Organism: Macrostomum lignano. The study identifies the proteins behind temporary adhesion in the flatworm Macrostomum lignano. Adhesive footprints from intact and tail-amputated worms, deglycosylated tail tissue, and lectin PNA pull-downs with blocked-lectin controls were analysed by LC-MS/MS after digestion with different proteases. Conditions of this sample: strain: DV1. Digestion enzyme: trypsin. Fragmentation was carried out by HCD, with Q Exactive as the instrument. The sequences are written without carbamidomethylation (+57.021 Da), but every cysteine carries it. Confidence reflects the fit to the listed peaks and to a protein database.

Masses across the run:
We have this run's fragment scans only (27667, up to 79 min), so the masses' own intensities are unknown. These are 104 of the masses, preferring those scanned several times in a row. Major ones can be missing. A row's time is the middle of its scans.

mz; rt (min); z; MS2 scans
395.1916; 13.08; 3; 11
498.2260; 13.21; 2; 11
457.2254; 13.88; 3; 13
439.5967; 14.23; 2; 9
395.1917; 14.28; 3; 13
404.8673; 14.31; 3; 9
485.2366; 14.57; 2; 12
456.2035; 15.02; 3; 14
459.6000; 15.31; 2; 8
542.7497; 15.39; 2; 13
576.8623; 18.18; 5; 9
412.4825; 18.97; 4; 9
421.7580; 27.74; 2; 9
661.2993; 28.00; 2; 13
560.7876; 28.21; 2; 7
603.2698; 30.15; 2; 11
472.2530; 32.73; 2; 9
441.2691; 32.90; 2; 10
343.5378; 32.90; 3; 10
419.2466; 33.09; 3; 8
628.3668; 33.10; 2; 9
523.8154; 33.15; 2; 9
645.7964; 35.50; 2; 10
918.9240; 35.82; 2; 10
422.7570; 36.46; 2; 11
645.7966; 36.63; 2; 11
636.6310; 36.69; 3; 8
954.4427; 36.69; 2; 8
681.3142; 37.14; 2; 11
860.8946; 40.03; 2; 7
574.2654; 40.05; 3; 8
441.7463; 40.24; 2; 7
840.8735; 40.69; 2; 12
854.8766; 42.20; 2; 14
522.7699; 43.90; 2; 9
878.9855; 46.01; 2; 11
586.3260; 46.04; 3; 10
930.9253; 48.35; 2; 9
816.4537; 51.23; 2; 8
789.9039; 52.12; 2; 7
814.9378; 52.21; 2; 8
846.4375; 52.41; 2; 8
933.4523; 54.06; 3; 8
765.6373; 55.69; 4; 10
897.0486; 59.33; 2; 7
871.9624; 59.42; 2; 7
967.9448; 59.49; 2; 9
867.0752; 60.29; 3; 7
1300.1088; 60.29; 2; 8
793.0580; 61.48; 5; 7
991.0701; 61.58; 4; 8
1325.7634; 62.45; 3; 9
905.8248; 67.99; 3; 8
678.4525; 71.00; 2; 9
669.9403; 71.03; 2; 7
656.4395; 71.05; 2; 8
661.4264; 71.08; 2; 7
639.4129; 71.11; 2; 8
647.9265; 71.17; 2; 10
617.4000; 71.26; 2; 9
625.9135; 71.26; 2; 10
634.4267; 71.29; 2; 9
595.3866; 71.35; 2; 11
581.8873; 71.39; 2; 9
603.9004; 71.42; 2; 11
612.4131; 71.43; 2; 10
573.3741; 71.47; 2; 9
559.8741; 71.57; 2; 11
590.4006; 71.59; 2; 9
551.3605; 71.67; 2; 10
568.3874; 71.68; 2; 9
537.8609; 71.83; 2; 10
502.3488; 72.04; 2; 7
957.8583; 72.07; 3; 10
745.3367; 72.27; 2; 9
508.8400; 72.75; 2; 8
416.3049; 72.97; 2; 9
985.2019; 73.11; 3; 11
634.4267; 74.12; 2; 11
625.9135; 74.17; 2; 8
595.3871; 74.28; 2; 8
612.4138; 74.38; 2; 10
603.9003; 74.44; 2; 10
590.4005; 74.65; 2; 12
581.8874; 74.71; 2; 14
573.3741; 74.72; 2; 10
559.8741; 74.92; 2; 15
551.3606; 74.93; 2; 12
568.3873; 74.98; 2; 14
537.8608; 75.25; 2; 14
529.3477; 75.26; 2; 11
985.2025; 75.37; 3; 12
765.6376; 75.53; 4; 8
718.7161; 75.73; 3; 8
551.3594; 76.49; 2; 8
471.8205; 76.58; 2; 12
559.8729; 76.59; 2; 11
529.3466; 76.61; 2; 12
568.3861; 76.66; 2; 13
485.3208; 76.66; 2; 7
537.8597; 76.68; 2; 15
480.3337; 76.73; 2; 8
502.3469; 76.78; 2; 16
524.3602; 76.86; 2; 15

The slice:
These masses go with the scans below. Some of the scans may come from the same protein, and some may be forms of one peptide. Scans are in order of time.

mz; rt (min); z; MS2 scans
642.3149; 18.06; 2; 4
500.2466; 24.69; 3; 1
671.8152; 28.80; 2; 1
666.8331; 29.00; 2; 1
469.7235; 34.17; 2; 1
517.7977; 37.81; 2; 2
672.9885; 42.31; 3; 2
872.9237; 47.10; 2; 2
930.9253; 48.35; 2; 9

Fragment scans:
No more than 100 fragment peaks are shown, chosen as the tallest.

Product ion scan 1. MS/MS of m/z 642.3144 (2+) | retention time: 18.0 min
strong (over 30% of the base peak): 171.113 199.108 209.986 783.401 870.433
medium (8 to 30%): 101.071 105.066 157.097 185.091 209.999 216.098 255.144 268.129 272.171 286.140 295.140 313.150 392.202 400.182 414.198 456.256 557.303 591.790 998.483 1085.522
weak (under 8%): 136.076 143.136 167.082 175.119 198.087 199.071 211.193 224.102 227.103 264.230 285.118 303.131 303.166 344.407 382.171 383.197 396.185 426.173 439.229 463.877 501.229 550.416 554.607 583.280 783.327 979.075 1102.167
Marked peaks: imm(Q) at 101.071, internal PS-CO at 157.097, internal PS-H2O at 167.082, a2 at 171.113, y1 at 175.119, internal PS at 185.091, internal SQ-H2O at 198.087, b2 at 199.108, internal SQ at 216.098, internal PE at 227.103, y2-NH3 at 255.144, b3-H2O at 268.129, y2 at 272.171, internal SQS-H2O at 285.118, b3 at 286.140, internal PSQ-H2O at 295.140, internal SQS at 303.131, internal PSQ at 313.150, y7-H2O 2+ at 383.197, y7 2+ at 392.202, b4-H2O at 396.185, internal PSQS at 400.182, b4 at 414.198, y4-NH3 at 439.229, y4 at 456.256, b5 at 501.229, y5 at 557.303, y11-NH3 2+ at 583.280, y11 2+ at 591.790, y7 at 783.401, y8 at 870.433, y9 at 998.483, y10 at 1085.522
Shortlist:
1) TPSQSPETPSPR: confident, 99%

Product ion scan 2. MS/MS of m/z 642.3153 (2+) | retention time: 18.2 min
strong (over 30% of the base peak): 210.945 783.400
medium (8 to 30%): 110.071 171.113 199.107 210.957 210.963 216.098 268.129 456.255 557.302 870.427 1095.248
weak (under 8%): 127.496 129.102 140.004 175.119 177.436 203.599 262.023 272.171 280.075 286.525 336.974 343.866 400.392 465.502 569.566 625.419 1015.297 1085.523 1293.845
The same precursor as scan 1 and at about the same time. Shared peaks include scan 1's b2, y1, y2, y4, y5, y7, y8 and y10.
Marked peaks: a2 at 171.113, y1 at 175.119, b2 at 199.107, b3-H2O at 268.129, y2 at 272.171, y4 at 456.255, y5 at 557.302, y7 at 783.400, y8 at 870.427, y10 at 1085.523
Shortlist:
1) TPSQSPETPSPR: confident, 99%

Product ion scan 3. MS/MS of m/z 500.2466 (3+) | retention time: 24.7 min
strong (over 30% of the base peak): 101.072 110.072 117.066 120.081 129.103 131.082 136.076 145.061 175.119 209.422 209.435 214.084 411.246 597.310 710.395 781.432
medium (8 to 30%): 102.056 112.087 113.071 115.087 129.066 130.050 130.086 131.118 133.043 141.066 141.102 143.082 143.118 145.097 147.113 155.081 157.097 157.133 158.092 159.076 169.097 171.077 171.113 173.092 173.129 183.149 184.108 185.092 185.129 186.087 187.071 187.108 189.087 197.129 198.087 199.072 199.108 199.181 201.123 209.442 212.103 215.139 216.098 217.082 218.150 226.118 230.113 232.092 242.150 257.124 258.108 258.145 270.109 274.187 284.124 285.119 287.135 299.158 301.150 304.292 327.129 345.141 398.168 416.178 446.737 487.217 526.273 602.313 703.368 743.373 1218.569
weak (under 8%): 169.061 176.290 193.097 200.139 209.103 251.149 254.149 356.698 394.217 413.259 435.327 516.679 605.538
Marked peaks: imm(Q) at 101.072, imm(H) at 110.072, imm(R-NH3) at 112.087, a2 at 117.066, b2 at 145.061, y1-NH3 at 158.092, y1 at 175.119, internal GSA-H2O at 198.087, internal SAA-H2O at 212.103, b3-H2O at 214.084, internal GSA at 216.098, internal SAA at 230.113, b3 at 232.092, internal AAD at 258.108, y2 at 274.187, b4-H2O at 285.119, internal GSAA at 287.135, y5 2+ at 299.158, internal TQA at 301.150, internal DTQ-H2O at 327.129, internal DTQ at 345.141, y3-NH3 at 394.217, y3 at 411.246, internal ADTQ at 416.178, y8-NH3 2+ at 446.737, y4 at 526.273, y5 at 597.310, y6 at 710.395, y7 at 781.432
Shortlist:
1) SGSAADTQAIADHVR: confident, 99%

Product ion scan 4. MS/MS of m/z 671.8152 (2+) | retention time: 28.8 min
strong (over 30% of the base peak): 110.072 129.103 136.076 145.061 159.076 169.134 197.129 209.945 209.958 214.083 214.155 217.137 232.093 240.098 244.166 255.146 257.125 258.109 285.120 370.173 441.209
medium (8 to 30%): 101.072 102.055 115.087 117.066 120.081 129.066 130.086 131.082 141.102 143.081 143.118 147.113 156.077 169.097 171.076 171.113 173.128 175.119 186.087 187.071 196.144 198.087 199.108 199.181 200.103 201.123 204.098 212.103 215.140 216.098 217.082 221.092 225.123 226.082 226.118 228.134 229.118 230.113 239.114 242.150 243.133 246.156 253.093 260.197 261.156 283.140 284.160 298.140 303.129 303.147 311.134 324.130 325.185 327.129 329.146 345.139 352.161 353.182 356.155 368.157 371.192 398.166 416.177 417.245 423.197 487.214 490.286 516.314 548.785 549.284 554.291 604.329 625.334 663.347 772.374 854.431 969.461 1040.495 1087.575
Relative to scan 3, the neutral mass is about 156.10 Da lighter. Recurring here: scan 3's b2 and b3. Moved by the same mass: scan 3's y3 to 255.146 (y2 here), y4 to 370.173 (y3 here), y5 to 441.209 (y4 here), y6 to 554.291 (y5 here), y7 to 625.334 (y6 here).
Marked peaks: imm(Q) at 101.072, imm(H) at 110.072, a2 at 117.066, b2 at 145.061, internal GSA-H2O at 198.087, a3 at 204.098, internal SAA-H2O at 212.103, b3-H2O at 214.083, internal GSA at 216.098, internal SAA at 230.113, b3 at 232.093, y2 at 255.146, internal AAD at 258.109, b4-H2O at 285.120, b4 at 303.129, internal ADH at 324.130, internal DTQ-H2O at 327.129, internal DTQ at 345.139, y3-H2O at 352.161, b5-H2O at 356.155, y3 at 370.173, internal AIAD at 371.192, internal ADTQ at 416.177, y4-H2O at 423.197, y4 at 441.209, y5 at 554.291, y6 at 625.334, y8 at 854.431, y9 at 969.461, y10 at 1040.495
Shortlist:
1) SGSAADTQAIADHV: confident, 99%

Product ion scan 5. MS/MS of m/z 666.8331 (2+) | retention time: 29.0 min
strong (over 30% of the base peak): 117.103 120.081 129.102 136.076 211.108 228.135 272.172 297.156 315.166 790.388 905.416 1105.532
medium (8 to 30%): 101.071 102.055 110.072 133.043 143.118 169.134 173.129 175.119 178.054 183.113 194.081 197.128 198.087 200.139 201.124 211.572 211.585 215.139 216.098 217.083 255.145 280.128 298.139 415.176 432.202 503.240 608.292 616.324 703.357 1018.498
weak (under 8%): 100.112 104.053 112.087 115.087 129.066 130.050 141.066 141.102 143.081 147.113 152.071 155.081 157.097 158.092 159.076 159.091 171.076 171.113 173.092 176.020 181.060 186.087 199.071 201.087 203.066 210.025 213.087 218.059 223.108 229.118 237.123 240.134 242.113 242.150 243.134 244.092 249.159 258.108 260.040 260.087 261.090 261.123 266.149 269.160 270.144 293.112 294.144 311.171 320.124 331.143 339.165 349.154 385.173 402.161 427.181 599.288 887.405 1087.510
Marked peaks: imm(Q) at 101.071, imm(R-NH3) at 112.087, imm(C(cam)) at 133.043, y1-NH3 at 158.092, internal SL-CO at 173.129, y1 at 175.119, internal SL-H2O at 183.113, internal QS-H2O at 198.087, a2 at 200.139, internal SL at 201.124, internal DS at 203.066, b2-NH3 at 211.108, internal QS at 216.098, b2 at 228.135, internal LD at 229.118, y2-NH3 at 255.145, y2 at 272.172, b3-H2O at 297.156, b3-NH3 at 298.139, b3 at 315.166, y3-NH3 at 415.176, y3 at 432.202, y4 at 503.240, y11-H2O 2+ at 608.292, y5 at 616.324, y6 at 703.357, y7 at 790.388, y8-H2O at 887.405, y8 at 905.416, y9 at 1018.498, y10 at 1105.532
Shortlist:
1) VQSLDSSLACPR: confident, 99%

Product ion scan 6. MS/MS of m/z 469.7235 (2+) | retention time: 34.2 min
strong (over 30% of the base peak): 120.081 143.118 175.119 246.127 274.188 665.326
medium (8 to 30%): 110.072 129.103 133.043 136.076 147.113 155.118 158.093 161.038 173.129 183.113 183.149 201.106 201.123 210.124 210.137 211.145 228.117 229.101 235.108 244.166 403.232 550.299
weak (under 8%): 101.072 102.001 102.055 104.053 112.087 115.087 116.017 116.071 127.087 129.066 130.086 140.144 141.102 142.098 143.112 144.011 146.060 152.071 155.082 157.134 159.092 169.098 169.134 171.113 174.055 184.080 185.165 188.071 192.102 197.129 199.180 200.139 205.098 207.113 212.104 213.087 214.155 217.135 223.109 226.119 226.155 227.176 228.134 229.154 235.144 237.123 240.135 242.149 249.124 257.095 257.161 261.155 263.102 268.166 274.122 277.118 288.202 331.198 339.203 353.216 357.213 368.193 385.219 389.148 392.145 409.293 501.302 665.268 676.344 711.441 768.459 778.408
Marked peaks: imm(E) at 102.055, imm(R-NH3) at 112.087, imm(F) at 120.081, a1 at 133.043, y1-NH3 at 158.093, y1 at 175.119, a2 at 246.127, y2-NH3 at 257.161, b2 at 274.122, y2 at 274.188, y3-H2O at 385.219, b3 at 389.148, internal DFE at 392.145, y3 at 403.232, y4 at 550.299, b5 at 665.268, y5 at 665.326, y6 at 778.408
Shortlist:
1) CLDFEVR: confident, 99%

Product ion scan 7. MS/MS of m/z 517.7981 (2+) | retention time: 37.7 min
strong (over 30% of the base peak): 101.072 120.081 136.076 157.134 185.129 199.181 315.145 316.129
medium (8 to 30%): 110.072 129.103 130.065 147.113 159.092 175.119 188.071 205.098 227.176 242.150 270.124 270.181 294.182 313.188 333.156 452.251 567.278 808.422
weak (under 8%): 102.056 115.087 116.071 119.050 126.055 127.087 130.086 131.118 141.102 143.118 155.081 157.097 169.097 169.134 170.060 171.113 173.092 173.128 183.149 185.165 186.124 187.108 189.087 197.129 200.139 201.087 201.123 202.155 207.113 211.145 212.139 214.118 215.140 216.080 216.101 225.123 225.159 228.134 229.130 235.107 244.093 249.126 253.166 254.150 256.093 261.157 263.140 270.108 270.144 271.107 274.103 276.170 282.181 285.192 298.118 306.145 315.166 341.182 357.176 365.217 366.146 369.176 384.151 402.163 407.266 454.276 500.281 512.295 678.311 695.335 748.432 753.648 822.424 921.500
Marked peaks: imm(Q) at 101.072, imm(F) at 120.081, y1-H2O at 129.103, y1-NH3 at 130.086, y1 at 147.113, a2 at 199.181, b2 at 227.176, y2-H2O at 276.170, y2 at 294.182, y3 at 365.217, y4 at 452.251, y5 at 567.278, y6-NH3 at 678.311, y6 at 695.335, y7 at 808.422, y8 at 921.500
Shortlist:
1) LLLQDSAFK: confident, 99%

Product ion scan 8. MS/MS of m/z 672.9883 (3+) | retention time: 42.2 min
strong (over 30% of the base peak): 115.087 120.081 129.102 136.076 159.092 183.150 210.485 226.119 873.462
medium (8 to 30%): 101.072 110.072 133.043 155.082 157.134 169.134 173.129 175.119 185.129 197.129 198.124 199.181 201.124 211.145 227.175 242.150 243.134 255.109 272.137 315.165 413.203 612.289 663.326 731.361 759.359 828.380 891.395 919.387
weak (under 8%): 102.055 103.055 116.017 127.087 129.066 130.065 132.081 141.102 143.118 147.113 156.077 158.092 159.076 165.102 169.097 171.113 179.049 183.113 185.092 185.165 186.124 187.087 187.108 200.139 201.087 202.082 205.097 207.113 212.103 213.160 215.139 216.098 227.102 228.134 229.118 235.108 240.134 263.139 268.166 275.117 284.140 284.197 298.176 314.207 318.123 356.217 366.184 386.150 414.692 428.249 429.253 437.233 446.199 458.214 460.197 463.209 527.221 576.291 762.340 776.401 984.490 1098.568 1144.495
Marked peaks: imm(Q) at 101.072, imm(F) at 120.081, imm(C(cam)) at 133.043, y1-NH3 at 158.092, imm(W) at 159.092, y1 at 175.119, b2-NH3 at 255.109, b2 at 272.137, internal PIS at 298.176, internal ISI at 314.207, y2-NH3 at 318.123, internal CPQ at 386.150, y7 2+ at 437.233, b3 at 458.214, b7 2+ at 460.197, y3 at 463.209, y4 at 576.291, b5 at 612.289, y5 at 663.326, a6 at 731.361, b6 at 759.359, y6 at 776.401, y7 at 873.462, a7 at 891.395, b7 at 919.387, y8-NH3 at 984.490, y9 at 1098.568, b9 at 1144.495
Shortlist:
1) DRWPGFCPQPISIQCR: confident, 99%

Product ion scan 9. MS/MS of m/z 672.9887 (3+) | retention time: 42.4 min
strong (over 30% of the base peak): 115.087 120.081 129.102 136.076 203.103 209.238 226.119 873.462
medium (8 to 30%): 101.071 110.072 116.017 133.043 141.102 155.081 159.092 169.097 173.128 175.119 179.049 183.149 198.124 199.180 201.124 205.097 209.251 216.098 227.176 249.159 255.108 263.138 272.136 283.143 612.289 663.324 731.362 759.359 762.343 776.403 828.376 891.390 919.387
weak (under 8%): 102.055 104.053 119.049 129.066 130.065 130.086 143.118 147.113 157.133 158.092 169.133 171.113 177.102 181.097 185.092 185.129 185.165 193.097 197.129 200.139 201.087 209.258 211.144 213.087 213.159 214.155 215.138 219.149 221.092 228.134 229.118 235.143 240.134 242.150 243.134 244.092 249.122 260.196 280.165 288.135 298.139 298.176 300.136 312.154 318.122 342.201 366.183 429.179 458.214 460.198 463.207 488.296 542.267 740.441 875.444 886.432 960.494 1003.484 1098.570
The same precursor as scan 8 and at about the same time. Recurring here: scan 8's b7, b7 2+, y1, y3, y5, y6, y7 and y9.
Marked peaks: imm(Q) at 101.071, imm(F) at 120.081, imm(C(cam)) at 133.043, y1-NH3 at 158.092, imm(W) at 159.092, y1 at 175.119, b2-NH3 at 255.108, b2 at 272.136, internal PIS-H2O at 280.165, internal PIS at 298.176, y2-NH3 at 318.122, b3 at 458.214, b7 2+ at 460.198, y3 at 463.207, b5 at 612.289, y5 at 663.324, a6 at 731.362, b6 at 759.359, y6 at 776.403, y7 at 873.462, a7 at 891.390, b7 at 919.387, y9 at 1098.570
Shortlist:
1) DRWPGFCPQPISIQCR: confident, 99%

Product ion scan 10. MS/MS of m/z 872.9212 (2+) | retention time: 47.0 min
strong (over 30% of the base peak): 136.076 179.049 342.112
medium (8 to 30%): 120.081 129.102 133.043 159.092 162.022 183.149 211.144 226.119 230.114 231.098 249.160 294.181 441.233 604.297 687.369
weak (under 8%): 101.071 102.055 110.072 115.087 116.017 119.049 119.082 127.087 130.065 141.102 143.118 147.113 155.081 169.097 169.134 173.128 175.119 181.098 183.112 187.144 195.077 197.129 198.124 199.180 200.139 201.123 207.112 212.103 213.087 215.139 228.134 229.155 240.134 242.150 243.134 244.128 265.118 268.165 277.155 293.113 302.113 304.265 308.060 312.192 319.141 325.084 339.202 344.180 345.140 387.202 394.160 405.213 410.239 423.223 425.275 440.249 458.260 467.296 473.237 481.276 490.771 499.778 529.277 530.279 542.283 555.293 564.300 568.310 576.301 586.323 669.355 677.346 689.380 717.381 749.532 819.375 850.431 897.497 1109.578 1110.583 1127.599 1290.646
Marked peaks: imm(Q) at 101.071, imm(E) at 102.055, imm(C(cam)) at 133.043, imm(Y) at 136.076, y1 at 179.049, internal PL-CO at 183.149, internal LT-CO at 187.144, internal LT-H2O at 197.129, internal PL at 211.144, b2-H2O at 212.103, b2-NH3 at 213.087, internal LT at 215.139, b2 at 230.114, internal TE at 231.098, internal DK at 244.128, internal YI-CO at 249.160, internal EY-CO at 265.118, internal YI at 277.155, internal EY at 293.113, internal LTP-H2O at 294.181, internal LTP at 312.192, y2 at 342.112, internal LTE at 344.180, b3 at 345.140, internal TEY at 394.160, internal LTPL at 425.275, b8-H2O 2+ at 440.249, internal PLTE at 441.233, internal DKLT at 458.260, b4 at 473.237, b9-H2O 2+ at 490.771, b9 2+ at 499.778, b10-H2O 2+ at 555.293, b10 2+ at 564.300, b5-H2O at 568.310, b5 at 586.323, internal PLTEY at 604.297, b6-H2O at 669.355, b6 at 687.369, internal PLTEYI at 717.381, b8 at 897.497, b10-H2O at 1109.578, b10-NH3 at 1110.583, b10 at 1127.599, b11 at 1290.646
Shortlist:
1) TQDKLTPLTEYIYC: fairly confident, 90%

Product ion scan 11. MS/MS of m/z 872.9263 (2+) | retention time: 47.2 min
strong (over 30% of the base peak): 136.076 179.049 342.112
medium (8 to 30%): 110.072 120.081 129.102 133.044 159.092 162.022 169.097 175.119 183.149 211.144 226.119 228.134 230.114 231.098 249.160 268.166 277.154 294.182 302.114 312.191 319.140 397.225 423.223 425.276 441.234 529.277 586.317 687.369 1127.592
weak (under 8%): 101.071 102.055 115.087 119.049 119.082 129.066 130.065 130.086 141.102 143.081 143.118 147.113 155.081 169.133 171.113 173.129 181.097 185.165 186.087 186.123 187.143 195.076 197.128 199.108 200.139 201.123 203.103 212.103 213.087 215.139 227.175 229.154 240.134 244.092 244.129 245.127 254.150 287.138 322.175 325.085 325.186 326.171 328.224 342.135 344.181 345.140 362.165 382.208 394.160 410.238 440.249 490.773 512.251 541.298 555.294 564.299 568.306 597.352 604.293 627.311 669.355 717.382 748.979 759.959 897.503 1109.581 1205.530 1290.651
Same precursor as scan 10 and at about the same time. Shared peaks include that scan's b5, b6, b8, b10, b10 2+, b11, y1 and y2.
Marked peaks: imm(Q) at 101.071, imm(E) at 102.055, imm(C(cam)) at 133.044, imm(Y) at 136.076, y1 at 179.049, b2-H2O at 212.103, b2-NH3 at 213.087, b2 at 230.114, internal LTP-H2O at 294.182, internal LTP at 312.191, internal LTE-H2O at 326.171, y2 at 342.112, internal LTE at 344.181, b3 at 345.140, internal TEY at 394.160, internal LTPL at 425.276, b8-H2O 2+ at 440.249, internal PLTE at 441.234, b9-H2O 2+ at 490.773, b10-H2O 2+ at 555.294, b10 2+ at 564.299, b5-H2O at 568.306, b5 at 586.317, internal PLTEY at 604.293, b6-H2O at 669.355, b6 at 687.369, internal PLTEYI at 717.382, b8 at 897.503, b10-H2O at 1109.581, b10 at 1127.592, b11 at 1290.651
Shortlist:
1) TQDKLTPLTEYIYC: confident, 99%

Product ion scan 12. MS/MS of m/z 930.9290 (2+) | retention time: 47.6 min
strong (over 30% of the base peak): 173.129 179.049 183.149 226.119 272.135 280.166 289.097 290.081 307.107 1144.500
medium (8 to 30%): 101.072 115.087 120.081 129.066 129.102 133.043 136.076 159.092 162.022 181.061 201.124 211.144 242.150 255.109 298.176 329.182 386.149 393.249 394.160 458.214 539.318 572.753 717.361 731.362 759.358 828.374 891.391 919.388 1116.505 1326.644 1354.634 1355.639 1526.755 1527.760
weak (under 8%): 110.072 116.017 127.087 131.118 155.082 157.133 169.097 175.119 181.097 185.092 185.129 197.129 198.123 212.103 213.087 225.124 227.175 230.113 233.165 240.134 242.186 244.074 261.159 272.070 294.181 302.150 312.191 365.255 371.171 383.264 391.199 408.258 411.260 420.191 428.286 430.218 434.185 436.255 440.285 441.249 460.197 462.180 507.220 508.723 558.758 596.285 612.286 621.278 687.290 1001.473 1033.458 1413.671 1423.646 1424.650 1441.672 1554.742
Relative to scan 8, this peptide measures about 156.10 Da lighter. Shared peaks include that scan's b2, b3, b5, b6, b7, b7 2+ and b9. Shifted by that mass: scan 8's y3 to 307.107 (y2 here), y4 to 420.191 (y3 here), y5 to 507.220 (y4 here), y7 to 717.361 (y6 here).
Marked peaks: imm(Q) at 101.072, imm(F) at 120.081, imm(C(cam)) at 133.043, imm(W) at 159.092, y1 at 179.049, b2-NH3 at 255.109, b2 at 272.135, internal PIS-H2O at 280.166, y2-H2O at 289.097, y2-NH3 at 290.081, internal PIS at 298.176, internal PGF at 302.150, y2 at 307.107, internal SIQ at 329.182, internal CPQ at 386.149, internal PISI at 411.260, y3 at 420.191, a3 at 430.218, internal PQPI at 436.255, b3 at 458.214, b7 2+ at 460.197, internal PGFC at 462.180, y4 at 507.220, b8 2+ at 508.723, internal PISIQ at 539.318, b9 2+ at 572.753, b5 at 612.286, b10 2+ at 621.278, internal PGFCPQ at 687.290, y6 at 717.361, a6 at 731.362, b6 at 759.358, a7 at 891.391, b7 at 919.388, a9 at 1116.505, b9 at 1144.500, a11 at 1326.644, b11 at 1354.634, b11 iso1 at 1355.639, a12 at 1413.671, b12-H2O at 1423.646, b12-NH3 at 1424.650, b12 at 1441.672, a13 at 1526.755, a13 iso1 at 1527.760, b13 at 1554.742
Shortlist:
1) DRWPGFCPQPISIQC: confident, 99%

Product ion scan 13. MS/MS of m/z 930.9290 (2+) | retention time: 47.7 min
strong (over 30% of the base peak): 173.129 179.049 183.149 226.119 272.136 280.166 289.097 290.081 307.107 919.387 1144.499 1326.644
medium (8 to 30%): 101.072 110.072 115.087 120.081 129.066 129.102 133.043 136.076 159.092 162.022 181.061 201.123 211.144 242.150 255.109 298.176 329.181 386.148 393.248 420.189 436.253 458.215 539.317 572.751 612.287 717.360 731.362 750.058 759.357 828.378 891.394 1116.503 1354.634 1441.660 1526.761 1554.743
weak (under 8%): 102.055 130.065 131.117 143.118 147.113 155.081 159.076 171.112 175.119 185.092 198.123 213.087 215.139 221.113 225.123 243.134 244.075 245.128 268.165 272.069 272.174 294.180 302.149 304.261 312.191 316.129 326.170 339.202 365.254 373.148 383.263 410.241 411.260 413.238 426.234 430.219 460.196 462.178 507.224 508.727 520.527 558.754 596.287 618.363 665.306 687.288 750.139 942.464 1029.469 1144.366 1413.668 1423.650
Same precursor as scan 12 and at about the same time. Shared peaks include scan 12's b11, b12, b13, y1, y2, y3, y4 and y6.
Marked peaks: imm(Q) at 101.072, imm(F) at 120.081, imm(C(cam)) at 133.043, imm(W) at 159.092, y1 at 179.049, b2-NH3 at 255.109, b2 at 272.136, internal PIS-H2O at 280.166, y2-H2O at 289.097, y2-NH3 at 290.081, internal PIS at 298.176, internal PGF at 302.149, y2 at 307.107, internal SIQ at 329.181, internal QPI at 339.202, internal CPQ at 386.148, internal PISI at 411.260, y3 at 420.189, internal QPIS at 426.234, a3 at 430.219, internal PQPI at 436.253, b3 at 458.215, b7 2+ at 460.196, internal PGFC at 462.178, y4 at 507.224, b8 2+ at 508.727, internal PISIQ at 539.317, b9 2+ at 572.751, b5 at 612.287, internal PGFCPQ at 687.288, y6 at 717.360, a6 at 731.362, b6 at 759.357, a7 at 891.394, b7 at 919.387, y8 at 942.464, a9 at 1116.503, b9 at 1144.499, a11 at 1326.644, b11 at 1354.634, a12 at 1413.668, b12-H2O at 1423.650, b12 at 1441.660, a13 at 1526.761, b13 at 1554.743
Shortlist:
1) DRWPGFCPQPISIQC: confident, 99%

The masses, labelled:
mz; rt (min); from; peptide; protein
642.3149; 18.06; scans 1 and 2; TPSQSPETPSPR; SCO-spondin (A0A267FV83)
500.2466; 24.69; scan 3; SGSAADTQAIADHVR; Proteasome subunit beta (A0A267H2K8)
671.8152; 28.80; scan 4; SGSAADTQAIADHV; Proteasome subunit beta (A0A267H2K8)
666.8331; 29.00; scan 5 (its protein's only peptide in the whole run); VQSLDSSLACPR; Reverse transcriptase domain-containing protein (A0A1I8JFL3) (rests on one peptide)
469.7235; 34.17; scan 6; CLDFEVR; SCO-spondin (A0A267FV83)
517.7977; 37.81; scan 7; LLLQDSAFK; SCO-spondin (A0A267FV83)
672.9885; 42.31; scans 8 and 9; DRWPGFCPQPISIQCR; SCO-spondin (A0A267FV83)
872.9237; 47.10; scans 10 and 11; TQDKLTPLTEYIYC; Proteasome subunit beta (A0A267H2K8)
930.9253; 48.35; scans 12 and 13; DRWPGFCPQPISIQC; SCO-spondin (A0A267FV83)

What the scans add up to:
- Scans 1, 2, 6, 7, 8, 9, 12 and 13: 5 peptides of SCO-spondin (BOX15_Mlig012146g1, A0A267FV83). These scans cover residues 363-371, 2018-2033, 2108-2119 and 2653-2659 of its 5273 residues.
- Scans 3, 4, 10 and 11: 3 peptides of Proteasome subunit beta (BOX15_Mlig026180g3, A0A267H2K8). These scans cover residues 49-62 and 65-79 of its 219 residues.